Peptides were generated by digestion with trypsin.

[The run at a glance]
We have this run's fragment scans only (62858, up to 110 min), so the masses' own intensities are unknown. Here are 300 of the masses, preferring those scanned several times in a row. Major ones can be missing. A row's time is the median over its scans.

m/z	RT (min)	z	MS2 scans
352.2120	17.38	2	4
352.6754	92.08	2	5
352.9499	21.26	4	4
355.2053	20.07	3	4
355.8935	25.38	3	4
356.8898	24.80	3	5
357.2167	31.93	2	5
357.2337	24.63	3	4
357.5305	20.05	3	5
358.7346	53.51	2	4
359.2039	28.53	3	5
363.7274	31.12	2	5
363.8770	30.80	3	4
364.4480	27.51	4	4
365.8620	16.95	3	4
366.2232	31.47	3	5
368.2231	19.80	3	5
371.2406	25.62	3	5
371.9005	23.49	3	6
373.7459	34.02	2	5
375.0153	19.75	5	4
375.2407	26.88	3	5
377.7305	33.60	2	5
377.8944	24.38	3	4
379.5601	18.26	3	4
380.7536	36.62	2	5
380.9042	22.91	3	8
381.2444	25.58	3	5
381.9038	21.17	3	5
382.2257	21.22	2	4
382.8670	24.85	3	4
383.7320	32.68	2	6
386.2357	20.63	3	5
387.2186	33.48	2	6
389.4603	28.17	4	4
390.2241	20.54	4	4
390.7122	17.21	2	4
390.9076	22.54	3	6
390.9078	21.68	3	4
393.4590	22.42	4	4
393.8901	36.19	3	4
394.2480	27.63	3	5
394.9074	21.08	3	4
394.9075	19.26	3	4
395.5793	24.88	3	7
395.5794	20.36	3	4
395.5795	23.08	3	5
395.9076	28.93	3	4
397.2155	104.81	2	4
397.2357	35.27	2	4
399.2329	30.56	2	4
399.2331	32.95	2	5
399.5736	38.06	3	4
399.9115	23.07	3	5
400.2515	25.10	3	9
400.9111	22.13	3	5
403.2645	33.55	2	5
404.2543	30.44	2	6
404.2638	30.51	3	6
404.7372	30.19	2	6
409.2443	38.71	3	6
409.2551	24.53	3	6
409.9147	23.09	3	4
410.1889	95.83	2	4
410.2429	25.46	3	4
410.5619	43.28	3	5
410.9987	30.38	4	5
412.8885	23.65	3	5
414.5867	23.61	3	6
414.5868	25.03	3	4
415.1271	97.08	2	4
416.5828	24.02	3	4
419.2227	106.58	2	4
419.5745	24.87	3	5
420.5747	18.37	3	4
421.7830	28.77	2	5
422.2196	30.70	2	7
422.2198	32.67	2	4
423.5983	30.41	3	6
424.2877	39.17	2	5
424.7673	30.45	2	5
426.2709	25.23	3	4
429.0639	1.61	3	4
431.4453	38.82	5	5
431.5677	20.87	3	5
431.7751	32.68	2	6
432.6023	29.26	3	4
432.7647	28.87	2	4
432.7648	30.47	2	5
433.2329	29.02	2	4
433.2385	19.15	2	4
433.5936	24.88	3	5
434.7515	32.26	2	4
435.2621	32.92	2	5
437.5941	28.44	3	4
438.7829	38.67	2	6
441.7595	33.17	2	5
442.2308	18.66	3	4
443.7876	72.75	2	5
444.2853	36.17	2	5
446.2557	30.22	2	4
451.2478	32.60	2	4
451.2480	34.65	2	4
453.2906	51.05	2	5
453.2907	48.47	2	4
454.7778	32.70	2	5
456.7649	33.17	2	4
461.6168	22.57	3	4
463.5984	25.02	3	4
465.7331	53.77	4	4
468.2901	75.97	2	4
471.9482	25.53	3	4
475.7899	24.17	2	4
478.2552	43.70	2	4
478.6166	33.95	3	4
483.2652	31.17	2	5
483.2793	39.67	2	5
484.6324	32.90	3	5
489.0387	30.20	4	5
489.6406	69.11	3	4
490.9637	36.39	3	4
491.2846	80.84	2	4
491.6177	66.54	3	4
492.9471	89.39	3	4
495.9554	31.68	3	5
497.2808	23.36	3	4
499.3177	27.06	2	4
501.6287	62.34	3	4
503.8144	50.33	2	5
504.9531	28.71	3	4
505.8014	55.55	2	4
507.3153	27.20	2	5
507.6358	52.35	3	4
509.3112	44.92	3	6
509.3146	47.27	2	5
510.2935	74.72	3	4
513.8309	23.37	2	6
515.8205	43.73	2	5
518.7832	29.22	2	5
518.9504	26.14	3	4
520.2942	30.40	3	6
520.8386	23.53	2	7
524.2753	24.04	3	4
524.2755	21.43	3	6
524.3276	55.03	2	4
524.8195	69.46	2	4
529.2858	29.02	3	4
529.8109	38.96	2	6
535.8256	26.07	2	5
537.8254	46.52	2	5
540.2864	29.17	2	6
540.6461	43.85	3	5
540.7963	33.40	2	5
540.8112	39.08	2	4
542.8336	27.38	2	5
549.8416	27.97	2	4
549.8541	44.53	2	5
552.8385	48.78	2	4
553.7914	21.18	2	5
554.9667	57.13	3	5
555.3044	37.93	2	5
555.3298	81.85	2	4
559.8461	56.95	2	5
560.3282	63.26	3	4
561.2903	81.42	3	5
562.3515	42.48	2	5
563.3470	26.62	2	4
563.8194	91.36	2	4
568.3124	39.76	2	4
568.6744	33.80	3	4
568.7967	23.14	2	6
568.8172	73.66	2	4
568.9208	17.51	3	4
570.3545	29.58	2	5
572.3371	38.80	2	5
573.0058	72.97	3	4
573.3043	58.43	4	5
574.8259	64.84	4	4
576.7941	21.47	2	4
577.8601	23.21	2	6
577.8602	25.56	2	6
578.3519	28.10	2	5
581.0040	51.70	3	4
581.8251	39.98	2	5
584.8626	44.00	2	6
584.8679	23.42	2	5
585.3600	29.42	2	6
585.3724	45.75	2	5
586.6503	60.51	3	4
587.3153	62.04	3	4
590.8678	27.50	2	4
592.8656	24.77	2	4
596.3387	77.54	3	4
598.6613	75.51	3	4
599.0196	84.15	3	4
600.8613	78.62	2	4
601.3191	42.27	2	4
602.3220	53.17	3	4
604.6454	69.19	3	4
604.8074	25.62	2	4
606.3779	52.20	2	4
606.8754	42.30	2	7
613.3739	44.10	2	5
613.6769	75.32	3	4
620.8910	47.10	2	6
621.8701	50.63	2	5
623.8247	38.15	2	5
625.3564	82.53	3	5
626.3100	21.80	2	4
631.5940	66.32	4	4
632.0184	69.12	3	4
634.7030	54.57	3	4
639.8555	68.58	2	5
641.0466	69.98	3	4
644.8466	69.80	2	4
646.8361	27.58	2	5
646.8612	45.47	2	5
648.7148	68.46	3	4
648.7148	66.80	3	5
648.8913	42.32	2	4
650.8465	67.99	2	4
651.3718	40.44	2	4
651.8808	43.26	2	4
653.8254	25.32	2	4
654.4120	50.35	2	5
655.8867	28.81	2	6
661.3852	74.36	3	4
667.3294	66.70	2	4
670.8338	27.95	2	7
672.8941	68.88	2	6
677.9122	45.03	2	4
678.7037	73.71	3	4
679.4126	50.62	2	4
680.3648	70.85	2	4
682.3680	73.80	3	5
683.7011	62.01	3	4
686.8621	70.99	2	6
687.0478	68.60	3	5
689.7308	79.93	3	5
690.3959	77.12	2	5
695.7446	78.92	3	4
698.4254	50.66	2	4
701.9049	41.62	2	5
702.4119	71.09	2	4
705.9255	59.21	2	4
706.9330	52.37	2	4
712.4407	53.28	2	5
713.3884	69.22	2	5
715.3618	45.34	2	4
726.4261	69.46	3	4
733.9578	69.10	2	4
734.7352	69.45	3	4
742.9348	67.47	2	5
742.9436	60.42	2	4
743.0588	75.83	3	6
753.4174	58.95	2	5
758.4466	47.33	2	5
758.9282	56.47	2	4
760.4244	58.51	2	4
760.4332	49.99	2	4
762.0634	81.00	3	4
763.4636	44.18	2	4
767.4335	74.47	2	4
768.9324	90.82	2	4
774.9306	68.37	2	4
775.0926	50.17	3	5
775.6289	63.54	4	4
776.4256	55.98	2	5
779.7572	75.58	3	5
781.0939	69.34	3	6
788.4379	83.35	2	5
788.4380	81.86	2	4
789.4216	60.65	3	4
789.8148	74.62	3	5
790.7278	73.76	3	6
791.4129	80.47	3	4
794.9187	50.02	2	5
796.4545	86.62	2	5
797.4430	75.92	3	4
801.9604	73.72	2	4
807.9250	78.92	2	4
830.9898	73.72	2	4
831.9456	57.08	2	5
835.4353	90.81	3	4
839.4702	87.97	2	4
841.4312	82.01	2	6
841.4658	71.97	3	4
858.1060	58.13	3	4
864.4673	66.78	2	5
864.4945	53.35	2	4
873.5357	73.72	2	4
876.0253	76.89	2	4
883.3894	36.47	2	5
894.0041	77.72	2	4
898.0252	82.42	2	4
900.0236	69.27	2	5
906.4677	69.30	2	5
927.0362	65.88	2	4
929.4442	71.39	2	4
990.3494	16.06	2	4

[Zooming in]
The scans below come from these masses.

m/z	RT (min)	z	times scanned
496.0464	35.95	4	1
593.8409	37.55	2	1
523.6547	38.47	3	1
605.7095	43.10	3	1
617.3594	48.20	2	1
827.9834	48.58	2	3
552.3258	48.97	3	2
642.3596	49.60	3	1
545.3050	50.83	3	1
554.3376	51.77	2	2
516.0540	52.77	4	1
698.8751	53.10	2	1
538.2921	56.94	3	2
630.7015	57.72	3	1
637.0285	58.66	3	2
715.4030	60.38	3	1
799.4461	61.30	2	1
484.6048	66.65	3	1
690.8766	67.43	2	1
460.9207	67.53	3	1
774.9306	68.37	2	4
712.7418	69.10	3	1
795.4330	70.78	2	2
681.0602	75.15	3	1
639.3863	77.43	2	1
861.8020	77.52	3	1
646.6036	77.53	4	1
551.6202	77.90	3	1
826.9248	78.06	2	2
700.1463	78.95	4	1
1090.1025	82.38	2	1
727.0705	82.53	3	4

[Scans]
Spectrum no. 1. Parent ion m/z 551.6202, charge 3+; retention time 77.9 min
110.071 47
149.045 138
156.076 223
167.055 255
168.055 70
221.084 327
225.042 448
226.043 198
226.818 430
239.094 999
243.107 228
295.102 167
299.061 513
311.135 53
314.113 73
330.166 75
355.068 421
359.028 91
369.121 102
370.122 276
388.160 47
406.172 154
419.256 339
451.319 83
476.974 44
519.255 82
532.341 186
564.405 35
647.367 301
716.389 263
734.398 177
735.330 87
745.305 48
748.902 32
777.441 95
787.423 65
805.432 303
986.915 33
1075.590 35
Interpretation: [+304.2071]-NLDSALSEIYSH, probability 99%
Interpreted peaks:
419.26 b(1)
805.43 b(5)
647.37 b(3)
716.39 b(4)-H2O
243.11 y(2)
156.08 y(1)
532.34 b(2)
734.40 b(4)
406.17 y(3)
777.44 a(5)
735.33 y(6)
519.26 y(4)
330.17 int(LSE)
787.42 b(5)-H2O
110.07 immonium H
388.16 y(3)-H2O

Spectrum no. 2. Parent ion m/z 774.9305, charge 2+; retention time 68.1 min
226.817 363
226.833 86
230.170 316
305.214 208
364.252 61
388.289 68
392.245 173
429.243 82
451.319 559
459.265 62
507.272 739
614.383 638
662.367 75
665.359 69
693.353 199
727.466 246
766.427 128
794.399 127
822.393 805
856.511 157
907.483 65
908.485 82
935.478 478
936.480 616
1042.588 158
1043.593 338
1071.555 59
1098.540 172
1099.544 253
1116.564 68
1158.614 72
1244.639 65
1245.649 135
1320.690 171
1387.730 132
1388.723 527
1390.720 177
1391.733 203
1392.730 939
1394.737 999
Interpretation: [+304.2071]-SDWEIYK[+304.2071], probability 99%
Interpreted peaks:
822.39 b(4)
507.27 b(2)
614.38 y(2)
451.32 y(1)
935.48 b(5)
727.47 y(3)
305.21 intact tag
693.35 b(3)
392.25 b(1)
1098.54 b(6)
1042.59 y(5)
856.51 y(4)
794.40 a(4)
665.36 a(3)
907.48 a(5)
364.25 a(1)

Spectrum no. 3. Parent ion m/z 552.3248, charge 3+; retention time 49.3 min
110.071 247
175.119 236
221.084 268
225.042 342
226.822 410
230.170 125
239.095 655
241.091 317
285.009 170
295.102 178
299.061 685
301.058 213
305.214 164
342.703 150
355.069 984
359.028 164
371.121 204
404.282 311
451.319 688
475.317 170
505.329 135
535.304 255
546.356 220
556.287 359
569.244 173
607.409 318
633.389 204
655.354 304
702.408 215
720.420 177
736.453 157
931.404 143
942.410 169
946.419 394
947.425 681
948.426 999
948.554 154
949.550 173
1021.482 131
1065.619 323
Interpretation: [+304.2071]-GLASSAQEGVK[+304.2071], probability 99%
Interpreted peaks:
451.32 y(1)
607.41 y(3)
546.36 b(3)
702.41 b(5)-H2O
633.39 b(4)
720.42 b(5)
475.32 b(2)
305.21 intact tag
736.45 y(4)

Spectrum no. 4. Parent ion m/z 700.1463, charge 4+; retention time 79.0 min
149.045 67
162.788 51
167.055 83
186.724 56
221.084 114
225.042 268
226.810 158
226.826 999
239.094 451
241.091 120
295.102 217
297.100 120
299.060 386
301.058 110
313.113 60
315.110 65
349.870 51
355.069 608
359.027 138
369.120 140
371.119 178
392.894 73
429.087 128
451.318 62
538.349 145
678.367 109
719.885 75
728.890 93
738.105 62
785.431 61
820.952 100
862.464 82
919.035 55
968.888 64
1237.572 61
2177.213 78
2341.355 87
Interpretation: [+304.2071]-GEK[+304.2071]TSDETIATIYELSK[+304.2071], probability 90%
Interpreted peaks:
538.35 y(2)
678.37 b(7)^2
820.95 b(10)^2
728.89 b(8)^2
862.46 b(11)-H2O^2
719.89 b(8)-H2O^2
451.32 y(1)
785.43 b(9)^2

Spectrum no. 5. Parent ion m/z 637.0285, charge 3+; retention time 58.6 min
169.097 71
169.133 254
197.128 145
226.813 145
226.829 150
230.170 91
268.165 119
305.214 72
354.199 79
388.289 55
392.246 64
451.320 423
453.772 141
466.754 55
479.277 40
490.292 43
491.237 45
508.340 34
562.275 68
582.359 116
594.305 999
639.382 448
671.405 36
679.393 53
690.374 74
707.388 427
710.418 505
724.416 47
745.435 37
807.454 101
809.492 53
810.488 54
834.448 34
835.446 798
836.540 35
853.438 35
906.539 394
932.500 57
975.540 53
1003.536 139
Interpretation: [+304.2071]-SSDIQPAPVAGMK[+304.2071], probability 99%
Interpreted peaks:
594.31 b(3)
835.45 b(5)
710.42 y(4)
639.38 y(3)
707.39 b(4)
451.32 y(1)
906.54 y(6)
169.13 int(PV-CO)
197.13 int(PV)
453.77 y(6)^2
1003.54 b(7)
268.17 int(APV)
582.36 y(2)
807.45 a(5)
305.21 intact tag
169.10 int(PA)
392.25 b(1)
932.50 b(6)
810.49 y(5) isotope
679.39 a(4)
975.54 a(7)
809.49 y(5)
479.28 b(2)

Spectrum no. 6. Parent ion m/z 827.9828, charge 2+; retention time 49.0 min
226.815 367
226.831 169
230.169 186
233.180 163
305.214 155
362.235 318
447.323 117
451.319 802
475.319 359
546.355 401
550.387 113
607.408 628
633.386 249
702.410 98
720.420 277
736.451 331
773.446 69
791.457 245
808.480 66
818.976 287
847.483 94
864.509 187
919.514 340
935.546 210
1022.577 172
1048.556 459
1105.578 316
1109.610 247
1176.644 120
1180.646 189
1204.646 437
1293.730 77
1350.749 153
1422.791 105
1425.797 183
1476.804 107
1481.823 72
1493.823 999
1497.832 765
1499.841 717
Same neutral mass as scan 3, at another charge and at about the same time. Recurring here: scan 3's b(2), b(3), b(4), b(5), y(1), y(3) and y(4).
Interpretation: [+304.2071]-GLASSAQEGVK[+304.2071], probability 99%
Interpreted peaks:
451.32 y(1)
607.41 y(3)
1048.56 b(8)
1204.65 b(10)
546.36 b(3)
475.32 b(2)
919.51 b(7)
736.45 y(4)
362.24 b(1)
1105.58 b(9)
818.98 parent-H2O^2
720.42 b(5)
633.39 b(4)
1109.61 y(8)
791.46 b(6)
935.55 y(6)
1180.65 y(9)
864.51 y(5)
1022.58 y(7)
305.21 intact tag
1176.64 a(10)
447.32 a(2)
550.39 y(2)
702.41 b(5)-H2O
847.48 y(5)-NH3
1293.73 y(10)
773.45 b(6)-H2O

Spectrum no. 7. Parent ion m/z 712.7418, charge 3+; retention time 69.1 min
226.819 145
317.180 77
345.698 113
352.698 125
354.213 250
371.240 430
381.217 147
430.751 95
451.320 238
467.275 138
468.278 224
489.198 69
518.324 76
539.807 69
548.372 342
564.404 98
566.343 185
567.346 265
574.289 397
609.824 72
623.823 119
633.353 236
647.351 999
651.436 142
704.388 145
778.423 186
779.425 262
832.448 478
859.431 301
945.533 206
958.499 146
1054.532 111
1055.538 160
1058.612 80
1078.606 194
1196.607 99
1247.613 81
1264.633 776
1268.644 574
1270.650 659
Interpretation: [+304.2071]-NVDAQLLPSNESLK[+304.2071], probability 99%
Interpreted peaks:
832.45 b(5)
451.32 y(1)
633.35 b(3)
945.53 b(6)
1078.61 y(7)
704.39 b(4)
651.44 y(3)
564.40 y(2)
1058.61 b(7)
518.32 b(2)
539.81 y(7)^2
Likely also present: [+304.2071]-YVPDFEPVR/2 at m/z 713.39, with y(3) 371.24, b(2) 567.35, y(5) 647.35, b(4) 779.43, y(7) 859.43, y(8) 958.50, b(6) 1055.54

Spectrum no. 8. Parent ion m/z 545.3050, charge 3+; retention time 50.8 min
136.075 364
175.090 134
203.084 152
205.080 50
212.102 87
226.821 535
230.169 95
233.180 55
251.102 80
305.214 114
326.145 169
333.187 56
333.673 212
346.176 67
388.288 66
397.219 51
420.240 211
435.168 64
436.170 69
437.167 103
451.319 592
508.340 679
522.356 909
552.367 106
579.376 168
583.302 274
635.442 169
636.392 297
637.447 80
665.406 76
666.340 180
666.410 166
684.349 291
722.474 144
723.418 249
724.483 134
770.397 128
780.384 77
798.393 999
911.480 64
Interpretation: [+304.2071]-DYTNISGAGK[+304.2071], probability 99%
Interpreted peaks:
798.39 b(4)
508.34 y(2)
451.32 y(1)
136.08 immonium Y
636.39 y(4)
684.35 b(3)
583.30 b(2)
420.24 b(1)
666.34 b(3)-H2O
579.38 y(3)
770.40 a(4)
305.21 intact tag
780.38 b(4)-H2O
911.48 b(5)

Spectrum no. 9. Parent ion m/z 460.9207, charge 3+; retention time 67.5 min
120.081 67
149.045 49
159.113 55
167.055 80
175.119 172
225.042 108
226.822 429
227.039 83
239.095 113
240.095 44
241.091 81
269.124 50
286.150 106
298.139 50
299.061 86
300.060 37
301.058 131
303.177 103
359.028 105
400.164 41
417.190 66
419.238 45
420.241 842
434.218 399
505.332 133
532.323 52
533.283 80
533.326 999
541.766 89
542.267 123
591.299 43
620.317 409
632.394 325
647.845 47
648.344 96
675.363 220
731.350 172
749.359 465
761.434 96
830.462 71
Interpretation: [+304.2071]-DLVESVMQR, probability 99%
Interpreted peaks:
533.33 b(2)
420.24 b(1)
749.36 y(6)
620.32 y(5)
434.22 y(3)
632.39 b(3)
175.12 y(1)
731.35 y(6)-H2O
505.33 a(2)
286.15 y(2)-NH3
303.18 y(2)
761.43 b(4)
533.28 y(4)
830.46 b(5)-H2O
417.19 y(3)-NH3

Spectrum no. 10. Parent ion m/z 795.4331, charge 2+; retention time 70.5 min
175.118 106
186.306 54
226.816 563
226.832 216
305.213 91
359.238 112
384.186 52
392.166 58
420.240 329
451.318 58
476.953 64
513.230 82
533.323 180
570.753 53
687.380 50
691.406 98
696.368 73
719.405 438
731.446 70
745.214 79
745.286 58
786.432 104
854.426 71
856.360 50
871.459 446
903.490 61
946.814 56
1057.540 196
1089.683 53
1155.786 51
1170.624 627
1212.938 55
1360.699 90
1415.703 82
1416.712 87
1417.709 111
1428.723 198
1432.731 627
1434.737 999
Interpretation: [+304.2071]-DIWPSAQEIAR, probability 99%
Interpreted peaks:
1170.62 y(10)
871.46 y(8)
719.41 b(3)
420.24 b(1)
1057.54 y(9)
533.32 b(2)
359.24 y(3)
175.12 y(1)
786.43 parent-H2O^2
691.41 a(3)
305.21 intact tag
513.23 int(PSAQE)
854.43 y(8)-NH3
903.49 b(5)
384.19 int(PSAQ)
687.38 y(6)

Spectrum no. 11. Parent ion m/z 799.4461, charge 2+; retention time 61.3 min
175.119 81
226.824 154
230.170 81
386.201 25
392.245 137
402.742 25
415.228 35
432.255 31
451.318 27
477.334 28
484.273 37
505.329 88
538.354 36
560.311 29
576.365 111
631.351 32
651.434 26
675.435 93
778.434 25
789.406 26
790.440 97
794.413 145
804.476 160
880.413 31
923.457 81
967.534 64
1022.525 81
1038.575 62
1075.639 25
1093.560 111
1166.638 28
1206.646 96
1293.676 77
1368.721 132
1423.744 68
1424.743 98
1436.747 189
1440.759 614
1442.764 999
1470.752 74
Interpretation: [+304.2071]-SLAVEYAQSGIR, probability 99%
Interpreted peaks:
804.48 b(5)
794.41 y(7)
392.25 b(1)
576.37 b(3)
1093.56 y(10)
790.44 parent-H2O^2
1206.65 y(11)
675.44 b(4)
505.33 b(2)
175.12 y(1)
923.46 y(8)
1022.53 y(9)
967.53 b(6)
1038.58 b(7)
415.23 y(4)-NH3
631.35 y(6)
432.26 y(4)
560.31 y(5)
1166.64 b(8)
477.33 a(2)
386.20 int(QSGI)

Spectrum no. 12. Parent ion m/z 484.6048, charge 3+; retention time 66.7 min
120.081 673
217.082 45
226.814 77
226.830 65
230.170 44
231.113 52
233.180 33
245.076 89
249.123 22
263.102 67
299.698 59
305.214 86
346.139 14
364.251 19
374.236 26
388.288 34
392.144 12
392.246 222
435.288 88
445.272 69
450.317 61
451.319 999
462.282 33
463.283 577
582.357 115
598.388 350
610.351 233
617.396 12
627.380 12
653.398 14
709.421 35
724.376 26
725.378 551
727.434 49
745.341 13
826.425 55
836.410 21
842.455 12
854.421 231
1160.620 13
Interpretation: [+304.2071]-SAFDEFK[+304.2071], probability 99%
Interpreted peaks:
451.32 y(1)
120.08 immonium F
463.28 b(2)
725.38 b(4)
598.39 y(2)
610.35 b(3)
854.42 b(5)
392.25 b(1)
582.36 a(3)
245.08 int(DE)
435.29 a(2)
305.21 intact tag
445.27 b(2)-H2O
263.10 int(FD)
299.70 y(2)^2
826.43 a(5)
727.43 y(3)
217.08 int(DE-CO)
709.42 y(3)-H2O
836.41 b(5)-H2O
364.25 a(1)
842.46 y(4)
392.14 int(FDE)

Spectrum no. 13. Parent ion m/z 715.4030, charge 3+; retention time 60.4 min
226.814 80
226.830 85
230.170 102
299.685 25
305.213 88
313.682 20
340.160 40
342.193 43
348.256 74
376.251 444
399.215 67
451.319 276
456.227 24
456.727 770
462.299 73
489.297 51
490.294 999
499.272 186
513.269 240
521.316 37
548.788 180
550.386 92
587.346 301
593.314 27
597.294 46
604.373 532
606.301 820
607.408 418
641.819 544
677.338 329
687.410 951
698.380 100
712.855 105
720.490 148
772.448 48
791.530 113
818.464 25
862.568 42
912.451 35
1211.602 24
Interpretation: [+304.2071]-PSHGNDIADAAALGVK[+304.2071], probability 99%
Interpreted peaks:
606.30 b(9)^2
456.73 b(6)^2
641.82 b(10)^2
607.41 y(3)
677.34 b(11)^2
451.32 y(1)
513.27 b(7)^2
548.79 b(8)^2
720.49 y(4)
791.53 y(5)
712.86 b(12)^2
550.39 y(2)
305.21 intact tag
399.22 b(5)^2
489.30 b(2)
597.29 b(9)-H2O^2
342.19 b(4)^2
862.57 y(6)
912.45 b(6)
1211.60 b(9)
313.68 b(3)^2

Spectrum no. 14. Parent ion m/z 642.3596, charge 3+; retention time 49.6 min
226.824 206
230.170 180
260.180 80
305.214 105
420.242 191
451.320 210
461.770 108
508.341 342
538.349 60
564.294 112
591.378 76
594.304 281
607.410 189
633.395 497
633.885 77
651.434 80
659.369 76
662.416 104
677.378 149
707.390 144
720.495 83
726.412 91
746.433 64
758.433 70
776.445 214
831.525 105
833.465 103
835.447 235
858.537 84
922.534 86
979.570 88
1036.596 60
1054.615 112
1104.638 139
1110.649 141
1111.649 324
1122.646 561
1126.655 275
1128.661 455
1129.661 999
Against scan 5, the neutral mass is about 15.99 Da heavier. The peaks in common include that scan's b(3), b(4), b(5) and y(1). Shifted by that mass, divided by the ion's charge: that scan's y(4) to 726.41, y(6) to 922.53, y(6)^2 to 461.77.
Interpretation: [+304.2071]-SSDIQPAPVAGM[+15.9949]K[+304.2071], probability 98%
Interpreted peaks:
594.30 b(3)
835.45 b(5)
451.32 y(1)
707.39 b(4)
461.77 y(6)^2
305.21 intact tag
662.42 y(4)-CH4SO
726.41 y(4)
922.53 y(6)
858.54 y(6)-CH4SO
591.38 y(3)-CH4SO

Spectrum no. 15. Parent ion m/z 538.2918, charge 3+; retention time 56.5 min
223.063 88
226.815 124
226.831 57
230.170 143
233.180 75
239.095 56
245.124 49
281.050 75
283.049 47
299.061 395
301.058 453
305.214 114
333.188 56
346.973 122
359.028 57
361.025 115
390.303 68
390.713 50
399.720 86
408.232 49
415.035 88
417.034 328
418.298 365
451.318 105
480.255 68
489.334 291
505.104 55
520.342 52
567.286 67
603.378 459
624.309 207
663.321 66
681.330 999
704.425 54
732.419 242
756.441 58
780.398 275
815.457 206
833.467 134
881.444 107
Interpretation: [+304.2071]-LANETVGGSFASR, probability 99%
Interpreted peaks:
681.33 y(7)
603.38 b(3)
418.30 b(1)
489.33 b(2)
780.40 y(8)
732.42 b(4)
624.31 y(6)
815.46 b(5)-H2O
833.47 b(5)
305.21 intact tag
881.44 y(9)
480.26 y(4)
390.30 a(1)
567.29 y(5)
663.32 y(7)-H2O
333.19 y(3)
704.43 a(4)
245.12 y(2)-NH3

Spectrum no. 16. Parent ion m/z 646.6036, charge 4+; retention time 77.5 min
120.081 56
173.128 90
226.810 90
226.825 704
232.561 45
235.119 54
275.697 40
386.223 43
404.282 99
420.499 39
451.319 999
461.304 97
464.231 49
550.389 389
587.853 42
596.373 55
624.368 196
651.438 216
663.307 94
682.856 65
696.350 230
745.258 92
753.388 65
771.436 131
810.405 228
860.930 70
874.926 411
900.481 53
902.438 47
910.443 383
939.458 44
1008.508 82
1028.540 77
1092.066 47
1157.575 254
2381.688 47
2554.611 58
Interpretation: [+304.2071]-VGYFEQEPHLDEALTVK[+304.2071], probability 99%
Interpreted peaks:
451.32 y(1)
874.93 b(12)^2
550.39 y(2)
910.44 b(13)^2
1157.58 b(7)
696.35 b(9)^2
810.41 b(11)^2
651.44 y(3)
624.37 b(3)
771.44 b(4)
404.28 b(1)
461.30 b(2)
663.31 int(PHLDEA)
1008.51 b(15)-H2O^2
1028.54 b(6)
120.08 immonium F
596.37 a(3)
235.12 int(PH)
900.48 b(5)
587.85 y(8)-H2O^2
275.70 y(2)^2

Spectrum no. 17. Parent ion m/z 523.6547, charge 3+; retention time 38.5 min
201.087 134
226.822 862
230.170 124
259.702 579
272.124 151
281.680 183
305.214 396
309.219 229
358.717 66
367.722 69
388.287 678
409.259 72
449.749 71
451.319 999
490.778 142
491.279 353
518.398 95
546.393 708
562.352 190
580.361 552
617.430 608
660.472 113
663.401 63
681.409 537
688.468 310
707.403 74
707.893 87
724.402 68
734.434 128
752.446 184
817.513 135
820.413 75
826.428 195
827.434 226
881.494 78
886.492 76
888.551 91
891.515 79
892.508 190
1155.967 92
Interpretation: K[+304.2071]LAAEATEK[+304.2071], probability 95%
Interpreted peaks:
451.32 y(1)
546.39 b(2)
617.43 b(3)
580.36 y(2)
681.41 y(3)
305.21 intact tag
688.47 b(4)
309.22 b(3)^2
562.35 y(2)-H2O
752.45 y(4)
281.68 y(2)-H2O^2
272.12 int(AAE)
817.51 b(5)
201.09 int(AE)
734.43 y(4)-H2O
660.47 a(4)
518.40 a(2)
888.55 b(6)
881.49 y(5)
409.26 b(5)^2
367.72 y(4)-H2O^2
663.40 y(3)-H2O

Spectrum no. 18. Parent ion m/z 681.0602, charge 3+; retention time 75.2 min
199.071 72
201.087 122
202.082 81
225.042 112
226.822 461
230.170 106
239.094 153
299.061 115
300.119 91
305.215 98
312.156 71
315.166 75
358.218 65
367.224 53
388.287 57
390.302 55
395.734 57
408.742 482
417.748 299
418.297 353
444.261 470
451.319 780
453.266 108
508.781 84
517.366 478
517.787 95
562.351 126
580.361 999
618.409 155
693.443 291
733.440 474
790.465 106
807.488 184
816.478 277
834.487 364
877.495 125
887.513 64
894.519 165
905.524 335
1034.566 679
Interpretation: [+304.2071]-IVTDTAELSNLEK[+304.2071], probability 99%
Interpreted peaks:
580.36 y(2)
451.32 y(1)
1034.57 b(7)
517.37 b(2)
733.44 b(4)
834.49 b(5)
418.30 b(1)
905.52 b(6)
693.44 y(3)
816.48 b(5)-H2O
807.49 y(4)
894.52 y(5)
618.41 b(3)
562.35 y(2)-H2O
877.50 y(5)-NH3
201.09 int(AE)
790.47 y(4)-NH3
305.22 intact tag
202.08 int(SN)
315.17 int(LSN)
887.51 b(6)-H2O
395.73 y(4)-NH3^2
390.30 a(1)

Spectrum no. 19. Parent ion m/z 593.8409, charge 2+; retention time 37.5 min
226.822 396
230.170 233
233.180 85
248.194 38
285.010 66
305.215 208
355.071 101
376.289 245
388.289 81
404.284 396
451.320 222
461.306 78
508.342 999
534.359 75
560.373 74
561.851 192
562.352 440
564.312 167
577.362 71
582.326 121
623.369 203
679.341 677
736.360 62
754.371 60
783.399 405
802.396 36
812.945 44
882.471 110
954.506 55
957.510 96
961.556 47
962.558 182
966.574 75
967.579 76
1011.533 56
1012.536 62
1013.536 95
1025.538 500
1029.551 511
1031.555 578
Interpretation: [+42.0106]-ATIHVDGK[+304.2071], probability 90%
Interpreted peaks:
508.34 y(2)
679.34 b(6)
451.32 y(1)
305.22 intact tag
623.37 y(3)
564.31 b(5)
736.36 b(7)

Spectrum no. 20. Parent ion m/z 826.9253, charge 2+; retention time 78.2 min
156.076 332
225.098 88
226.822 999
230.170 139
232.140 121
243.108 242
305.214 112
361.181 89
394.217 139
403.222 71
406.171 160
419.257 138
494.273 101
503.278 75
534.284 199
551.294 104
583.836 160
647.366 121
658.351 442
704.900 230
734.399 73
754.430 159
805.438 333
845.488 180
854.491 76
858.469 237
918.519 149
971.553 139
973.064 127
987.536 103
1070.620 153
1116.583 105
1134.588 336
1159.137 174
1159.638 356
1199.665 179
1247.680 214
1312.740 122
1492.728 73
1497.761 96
Same neutral mass as scan 1, at another charge and at about the same time. The peaks in common include that scan's b(1), b(3), b(4), b(5), y(1), y(2) and y(3).
Interpretation: [+304.2071]-NLDSALSEIYSH, probability 98%
Interpreted peaks:
1134.59 b(8)
805.44 b(5)
156.08 y(1)
243.11 y(2)
1247.68 b(9)
406.17 y(3)
918.52 b(6)
419.26 b(1)
647.37 b(3)
305.21 intact tag
1116.58 b(8)-H2O
987.54 b(7)-H2O
1497.76 b(11)
225.10 y(2)-H2O
734.40 b(4)
Likely also present: [+304.2071]-NDAEK[+304.2071]IEVLSIPSIEGR/3 at m/z 826.81, with y(2) 232.14, y(3) 361.18, b(2) 534.28, y(6) 658.35, y(8) 858.47, y(9) 971.55, y(10) 1070.62, y(11) 1199.67, y(12) 1312.74

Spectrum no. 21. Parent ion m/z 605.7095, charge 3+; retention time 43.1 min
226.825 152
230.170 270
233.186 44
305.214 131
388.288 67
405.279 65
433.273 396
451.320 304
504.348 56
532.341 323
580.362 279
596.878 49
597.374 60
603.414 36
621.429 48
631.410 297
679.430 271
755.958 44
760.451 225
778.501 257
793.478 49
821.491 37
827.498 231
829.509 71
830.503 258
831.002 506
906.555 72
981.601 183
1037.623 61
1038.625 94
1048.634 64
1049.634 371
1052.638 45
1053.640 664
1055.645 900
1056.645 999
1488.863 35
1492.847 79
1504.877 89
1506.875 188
Interpretation: [+304.2071]-DGK[+304.2071]LNDLK[+304.2071], probability 80%
Interpreted peaks:
451.32 y(1)
679.43 y(3)
305.21 intact tag
906.56 y(5)
793.48 y(4)

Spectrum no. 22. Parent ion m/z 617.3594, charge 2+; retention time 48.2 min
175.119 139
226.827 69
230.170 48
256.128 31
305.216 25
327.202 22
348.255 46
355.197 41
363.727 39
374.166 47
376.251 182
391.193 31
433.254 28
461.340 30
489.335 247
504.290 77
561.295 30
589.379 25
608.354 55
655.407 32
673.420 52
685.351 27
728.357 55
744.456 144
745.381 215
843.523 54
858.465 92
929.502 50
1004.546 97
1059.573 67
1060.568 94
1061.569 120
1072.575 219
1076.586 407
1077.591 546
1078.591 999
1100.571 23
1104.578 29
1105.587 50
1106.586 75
Interpretation: [+304.2071]-ALPSAVSER, probability 99%
Interpreted peaks:
489.34 b(2)
745.38 y(7)
376.25 b(1)
744.46 b(5)
175.12 y(1)
858.47 y(8)
728.36 y(7)-NH3
608.35 parent-H2O^2
843.52 b(6)
673.42 b(4)
374.17 y(3)-NH3
348.26 a(1)
355.20 int(PSAV)
655.41 b(4)-H2O
391.19 y(3)
256.13 int(PSA)
461.34 a(2)
561.30 y(5)
305.22 intact tag

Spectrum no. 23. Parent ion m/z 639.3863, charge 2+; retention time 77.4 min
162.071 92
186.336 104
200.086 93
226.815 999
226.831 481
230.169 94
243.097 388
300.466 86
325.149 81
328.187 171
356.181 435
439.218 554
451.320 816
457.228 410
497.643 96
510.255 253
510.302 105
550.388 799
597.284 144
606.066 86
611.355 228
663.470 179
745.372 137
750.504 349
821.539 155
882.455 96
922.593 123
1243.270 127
Interpretation: [+42.0106]-AEITASLVK[+304.2071], probability 99%
Interpreted peaks:
451.32 y(1)
550.39 y(2)
439.22 b(4)-H2O
356.18 b(3)
457.23 b(4)
243.10 b(2)
750.50 y(4)
510.26 b(5)-H2O
663.47 y(3)
328.19 a(3)
821.54 y(5)
597.28 b(6)-H2O
922.59 y(6)

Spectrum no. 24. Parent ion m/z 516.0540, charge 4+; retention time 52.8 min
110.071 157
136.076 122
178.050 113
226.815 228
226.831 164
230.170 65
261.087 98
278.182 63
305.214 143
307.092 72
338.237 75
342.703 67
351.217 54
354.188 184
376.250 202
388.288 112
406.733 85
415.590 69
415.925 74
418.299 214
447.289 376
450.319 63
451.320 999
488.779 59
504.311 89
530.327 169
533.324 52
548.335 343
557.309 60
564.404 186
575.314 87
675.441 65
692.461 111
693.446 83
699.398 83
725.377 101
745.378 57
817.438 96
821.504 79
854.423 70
Interpretation: [+304.2071]-LHEQK[+304.2071]LESELAR, probability 99%
Interpreted peaks:
418.30 b(1)
110.07 immonium H
305.21 intact tag
817.44 y(7)
575.31 y(5)
406.73 b(4)^2
415.93 b(5)^3 isotope
415.59 b(5)^3
342.70 b(3)^2
278.18 b(2)^2
557.31 y(5)-H2O

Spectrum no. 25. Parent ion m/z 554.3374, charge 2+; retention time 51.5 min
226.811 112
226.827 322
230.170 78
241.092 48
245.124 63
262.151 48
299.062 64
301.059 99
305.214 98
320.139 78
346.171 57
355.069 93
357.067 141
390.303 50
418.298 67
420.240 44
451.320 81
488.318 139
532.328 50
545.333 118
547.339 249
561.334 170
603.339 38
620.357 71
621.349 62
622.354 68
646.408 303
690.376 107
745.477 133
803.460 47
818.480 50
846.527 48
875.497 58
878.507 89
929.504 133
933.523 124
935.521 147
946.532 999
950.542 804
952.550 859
Interpretation: [+304.2071]-IEVVTSR, probability 99%
Interpreted peaks:
646.41 b(3)
547.34 b(2)
561.33 y(5)
745.48 b(4)
545.33 parent-H2O^2
690.38 y(6)
305.21 intact tag
418.30 b(1)
245.12 y(2)-NH3
346.17 y(3)-NH3
390.30 a(1)
846.53 b(5)
262.15 y(2)

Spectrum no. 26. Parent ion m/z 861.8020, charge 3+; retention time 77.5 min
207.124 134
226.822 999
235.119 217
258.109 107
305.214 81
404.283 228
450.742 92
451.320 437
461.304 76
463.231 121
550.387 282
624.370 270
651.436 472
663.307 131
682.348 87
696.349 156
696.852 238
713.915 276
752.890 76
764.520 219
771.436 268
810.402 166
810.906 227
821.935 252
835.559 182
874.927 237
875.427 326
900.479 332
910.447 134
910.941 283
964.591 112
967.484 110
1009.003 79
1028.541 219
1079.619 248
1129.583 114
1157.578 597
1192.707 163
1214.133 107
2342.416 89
Same neutral mass as scan 16, at another charge and at about the same time. Recurring here: that scan's b(7), b(9)^2, b(11)^2, b(12)^2, b(13)^2, y(1), y(2) and y(3).
Interpretation: [+304.2071]-VGYFEQEPHLDEALTVK[+304.2071], probability 99%
Interpreted peaks:
1157.58 b(7)
651.44 y(3)
451.32 y(1)
900.48 b(5)
875.43 b(12)^2 isotope
910.94 b(13)^2 isotope
550.39 y(2)
713.92 y(10)^2
624.37 b(3)
771.44 b(4)
1079.62 y(7)
696.85 b(9)^2 isotope
874.93 b(12)^2
404.28 b(1)
810.91 b(11)^2 isotope
764.52 y(4)
1028.54 b(6)
235.12 int(PH)
835.56 y(5)
810.40 b(11)^2
1192.71 y(8)
696.35 b(9)^2
207.12 int(PH-CO)
910.45 b(13)^2
663.31 int(PHLDEA)
463.23 int(PHLD)
1129.58 a(7)
964.59 y(6)
258.11 int(EQ)
305.21 intact tag
1009.00 b(15)-NH3^2
752.89 b(10)^2
461.30 b(2)

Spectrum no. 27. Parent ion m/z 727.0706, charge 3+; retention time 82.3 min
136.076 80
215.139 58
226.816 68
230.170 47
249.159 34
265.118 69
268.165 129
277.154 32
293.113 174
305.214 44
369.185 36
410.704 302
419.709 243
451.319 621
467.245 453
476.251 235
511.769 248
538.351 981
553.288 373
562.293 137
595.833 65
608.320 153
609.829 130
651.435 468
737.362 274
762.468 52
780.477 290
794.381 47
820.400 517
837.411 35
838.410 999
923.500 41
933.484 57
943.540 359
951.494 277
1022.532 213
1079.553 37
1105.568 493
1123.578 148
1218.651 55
Interpretation: [+304.2071]-TSDETIATIYELSK[+304.2071], probability 99%
Interpreted peaks:
838.41 b(5)
538.35 y(2)
451.32 y(1)
820.40 b(5)-H2O
1105.57 b(8)-H2O
651.44 y(3)
943.54 y(5)
780.48 y(4)
951.49 b(6)
737.36 b(4)
1022.53 b(7)
293.11 int(YE)
608.32 b(3)
1123.58 b(8)
136.08 immonium Y
265.12 int(YE-CO)
215.14 int(TI)
933.48 b(6)-H2O
1218.65 b(9)-H2O
762.47 y(4)-H2O
305.21 intact tag
923.50 a(6)
249.16 int(IY-CO)
277.15 int(IY)

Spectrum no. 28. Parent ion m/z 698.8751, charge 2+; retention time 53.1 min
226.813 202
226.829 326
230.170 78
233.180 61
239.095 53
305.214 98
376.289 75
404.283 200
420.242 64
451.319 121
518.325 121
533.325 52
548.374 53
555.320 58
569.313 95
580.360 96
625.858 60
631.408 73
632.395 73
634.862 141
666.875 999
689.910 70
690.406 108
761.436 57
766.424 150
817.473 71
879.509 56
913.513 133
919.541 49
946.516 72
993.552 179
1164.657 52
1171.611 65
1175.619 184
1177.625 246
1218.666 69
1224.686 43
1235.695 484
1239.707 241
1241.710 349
Compared with scan 9, this peptide measures about 16.00 Da heavier. Recurring here: that scan's b(1), b(2), b(3) and b(4).
Interpretation: [+304.2071]-DLVESVM[+15.9949]QR, probability 90%
Interpreted peaks:
666.88 parent-CH4SO^2
913.51 y(8)-CH4SO
305.21 intact tag
632.40 b(3)
420.24 b(1)
761.44 b(4)
533.33 b(2)
Likely also present: [+304.2071]-VLNDAEK[+304.2071]/2 at m/z 698.92, with y(1) 451.32, y(2) 580.36, b(3) 631.41, y(4) 766.42, b(5) 817.47, b(6) 946.52, y(6) 993.55

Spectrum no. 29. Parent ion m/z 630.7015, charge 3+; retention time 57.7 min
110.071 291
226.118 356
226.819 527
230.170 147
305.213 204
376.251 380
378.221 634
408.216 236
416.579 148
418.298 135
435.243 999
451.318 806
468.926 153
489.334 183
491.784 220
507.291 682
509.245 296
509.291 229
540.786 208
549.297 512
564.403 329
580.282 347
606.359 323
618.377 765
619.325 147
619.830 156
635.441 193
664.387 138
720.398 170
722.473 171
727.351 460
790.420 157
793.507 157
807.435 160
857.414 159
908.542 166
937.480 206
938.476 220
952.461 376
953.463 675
Interpretation: [+304.2071]-LAEHNLDASAIK[+304.2071], probability 99%
Interpreted peaks:
435.24 b(5)^2
451.32 y(1)
618.38 b(3)
378.22 b(4)^2
549.30 b(7)^2
564.40 y(2)
110.07 immonium H
491.78 b(6)^2
540.79 b(7)-NH3^2
305.21 intact tag
635.44 y(3)
489.33 b(2)
722.47 y(4)
720.40 b(11)^2
908.54 y(6)
793.51 y(5)
619.83 b(9)-H2O^2 isotope
619.33 b(9)-H2O^2
418.30 b(1)

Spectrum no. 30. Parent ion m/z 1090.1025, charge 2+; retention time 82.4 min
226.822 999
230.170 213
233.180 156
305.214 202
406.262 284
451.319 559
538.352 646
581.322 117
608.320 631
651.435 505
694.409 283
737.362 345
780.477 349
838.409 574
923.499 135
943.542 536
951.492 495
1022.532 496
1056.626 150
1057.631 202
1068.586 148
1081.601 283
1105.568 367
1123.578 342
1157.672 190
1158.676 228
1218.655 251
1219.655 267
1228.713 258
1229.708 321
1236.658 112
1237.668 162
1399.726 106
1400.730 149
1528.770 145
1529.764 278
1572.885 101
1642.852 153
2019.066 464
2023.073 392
Same neutral mass as scan 27, in a different charge state and at about the same time. The peaks in common include scan 27's b(6), b(7), b(8), y(1), y(2), y(3), y(4) and y(5).
Interpretation: [+304.2071]-TSDETIATIYELSK[+304.2071], probability 99%
Interpreted peaks:
538.35 y(2)
608.32 b(3)
838.41 b(5)
451.32 y(1)
943.54 y(5)
651.44 y(3)
1022.53 b(7)
951.49 b(6)
1105.57 b(8)-H2O
780.48 y(4)
737.36 b(4)
1123.58 b(8)
1229.71 y(8) isotope
406.26 b(1)
1219.66 b(9)-H2O isotope
1228.71 y(8)
1218.66 b(9)-H2O
1158.68 y(7) isotope
305.21 intact tag
1157.67 y(7)
1237.67 b(9) isotope
1056.63 y(6)
1400.73 b(10) isotope
1528.77 b(11)
923.50 a(6)
1236.66 b(9)
1399.73 b(10)

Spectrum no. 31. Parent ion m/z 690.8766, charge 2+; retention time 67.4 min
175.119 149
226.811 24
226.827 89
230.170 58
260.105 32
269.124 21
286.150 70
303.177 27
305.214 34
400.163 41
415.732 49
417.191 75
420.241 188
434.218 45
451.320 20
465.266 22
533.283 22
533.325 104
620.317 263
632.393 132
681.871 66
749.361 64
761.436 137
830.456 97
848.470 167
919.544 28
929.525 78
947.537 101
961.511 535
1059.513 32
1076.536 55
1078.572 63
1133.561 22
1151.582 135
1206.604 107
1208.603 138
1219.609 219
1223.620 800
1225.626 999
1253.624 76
The same neutral mass as scan 9, in a different charge state and at about the same time. Shared peaks include that scan's b(3), b(4), y(1), y(2), y(3), y(4), y(5) and y(6).
Interpretation: [+304.2071]-DLVESVMQR, probability 99%
Interpreted peaks:
961.51 y(8)
620.32 y(5)
420.24 b(1)
848.47 b(5)
175.12 y(1)
761.44 b(4)
632.39 b(3)
533.33 b(2)
947.54 b(6)
830.46 b(5)-H2O
929.53 b(6)-H2O
417.19 y(3)-NH3
286.15 y(2)-NH3
681.87 parent-H2O^2
749.36 y(6)
1078.57 b(7)
434.22 y(3)
305.21 intact tag
260.11 int(MQ)
919.54 a(6)
303.18 y(2)
533.28 y(4)

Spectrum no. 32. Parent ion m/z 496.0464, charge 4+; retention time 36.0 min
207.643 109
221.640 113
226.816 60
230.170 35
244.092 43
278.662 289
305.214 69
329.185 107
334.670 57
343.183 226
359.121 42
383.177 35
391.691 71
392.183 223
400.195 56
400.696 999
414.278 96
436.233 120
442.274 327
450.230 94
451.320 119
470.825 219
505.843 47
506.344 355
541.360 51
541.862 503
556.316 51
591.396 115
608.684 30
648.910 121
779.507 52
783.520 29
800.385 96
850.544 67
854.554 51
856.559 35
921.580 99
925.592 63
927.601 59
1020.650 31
Interpretation: [+304.2071]-HNEDVAAGK[+304.2071]K[+304.2071], probability 99%
Interpreted peaks:
400.70 b(4)^2
541.86 y(5)^2
506.34 y(4)^2
442.27 b(1)
278.66 b(2)^2
343.18 b(3)^2
392.18 b(4)-NH3^2
470.83 y(3)^2
648.91 y(7)^2
451.32 y(1)
591.40 y(6)^2
221.64 b(1)^2
414.28 a(1)
800.39 b(4)
450.23 b(5)^2
391.69 b(4)-H2O^2
305.21 intact tag
334.67 b(3)-NH3^2
556.32 b(2)
244.09 int(NE)
359.12 int(NED)

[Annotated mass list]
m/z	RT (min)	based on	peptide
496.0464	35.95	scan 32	[+304.2071]-HNEDVAAGK[+304.2071]K[+304.2071]
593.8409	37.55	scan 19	[+42.0106]-ATIHVDGK[+304.2071]
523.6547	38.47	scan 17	K[+304.2071]LAAEATEK[+304.2071]
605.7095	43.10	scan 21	[+304.2071]-DGK[+304.2071]LNDLK[+304.2071] (uncertain)
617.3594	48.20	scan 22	[+304.2071]-ALPSAVSER
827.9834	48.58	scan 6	[+304.2071]-GLASSAQEGVK[+304.2071]
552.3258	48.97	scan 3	[+304.2071]-GLASSAQEGVK[+304.2071]
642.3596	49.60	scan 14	[+304.2071]-SSDIQPAPVAGM[+15.9949]K[+304.2071]
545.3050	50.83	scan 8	[+304.2071]-DYTNISGAGK[+304.2071]
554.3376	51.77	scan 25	[+304.2071]-IEVVTSR
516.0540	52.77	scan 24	[+304.2071]-LHEQK[+304.2071]LESELAR
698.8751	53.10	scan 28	[+304.2071]-DLVESVM[+15.9949]QR
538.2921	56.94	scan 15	[+304.2071]-LANETVGGSFASR
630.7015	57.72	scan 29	[+304.2071]-LAEHNLDASAIK[+304.2071]
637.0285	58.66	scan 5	[+304.2071]-SSDIQPAPVAGMK[+304.2071]
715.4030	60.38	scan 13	[+304.2071]-PSHGNDIADAAALGVK[+304.2071]
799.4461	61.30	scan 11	[+304.2071]-SLAVEYAQSGIR
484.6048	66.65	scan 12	[+304.2071]-SAFDEFK[+304.2071]
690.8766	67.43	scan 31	[+304.2071]-DLVESVMQR
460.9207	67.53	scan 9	[+304.2071]-DLVESVMQR
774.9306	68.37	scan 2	[+304.2071]-SDWEIYK[+304.2071]
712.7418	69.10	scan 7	[+304.2071]-NVDAQLLPSNESLK[+304.2071]
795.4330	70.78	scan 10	[+304.2071]-DIWPSAQEIAR
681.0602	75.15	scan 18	[+304.2071]-IVTDTAELSNLEK[+304.2071]
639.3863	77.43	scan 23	[+42.0106]-AEITASLVK[+304.2071]
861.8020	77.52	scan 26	[+304.2071]-VGYFEQEPHLDEALTVK[+304.2071]
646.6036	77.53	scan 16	[+304.2071]-VGYFEQEPHLDEALTVK[+304.2071]
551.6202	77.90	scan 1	[+304.2071]-NLDSALSEIYSH
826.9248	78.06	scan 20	[+304.2071]-NLDSALSEIYSH
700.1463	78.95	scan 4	[+304.2071]-GEK[+304.2071]TSDETIATIYELSK[+304.2071]
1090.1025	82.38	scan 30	[+304.2071]-TSDETIATIYELSK[+304.2071]
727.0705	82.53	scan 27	[+304.2071]-TSDETIATIYELSK[+304.2071]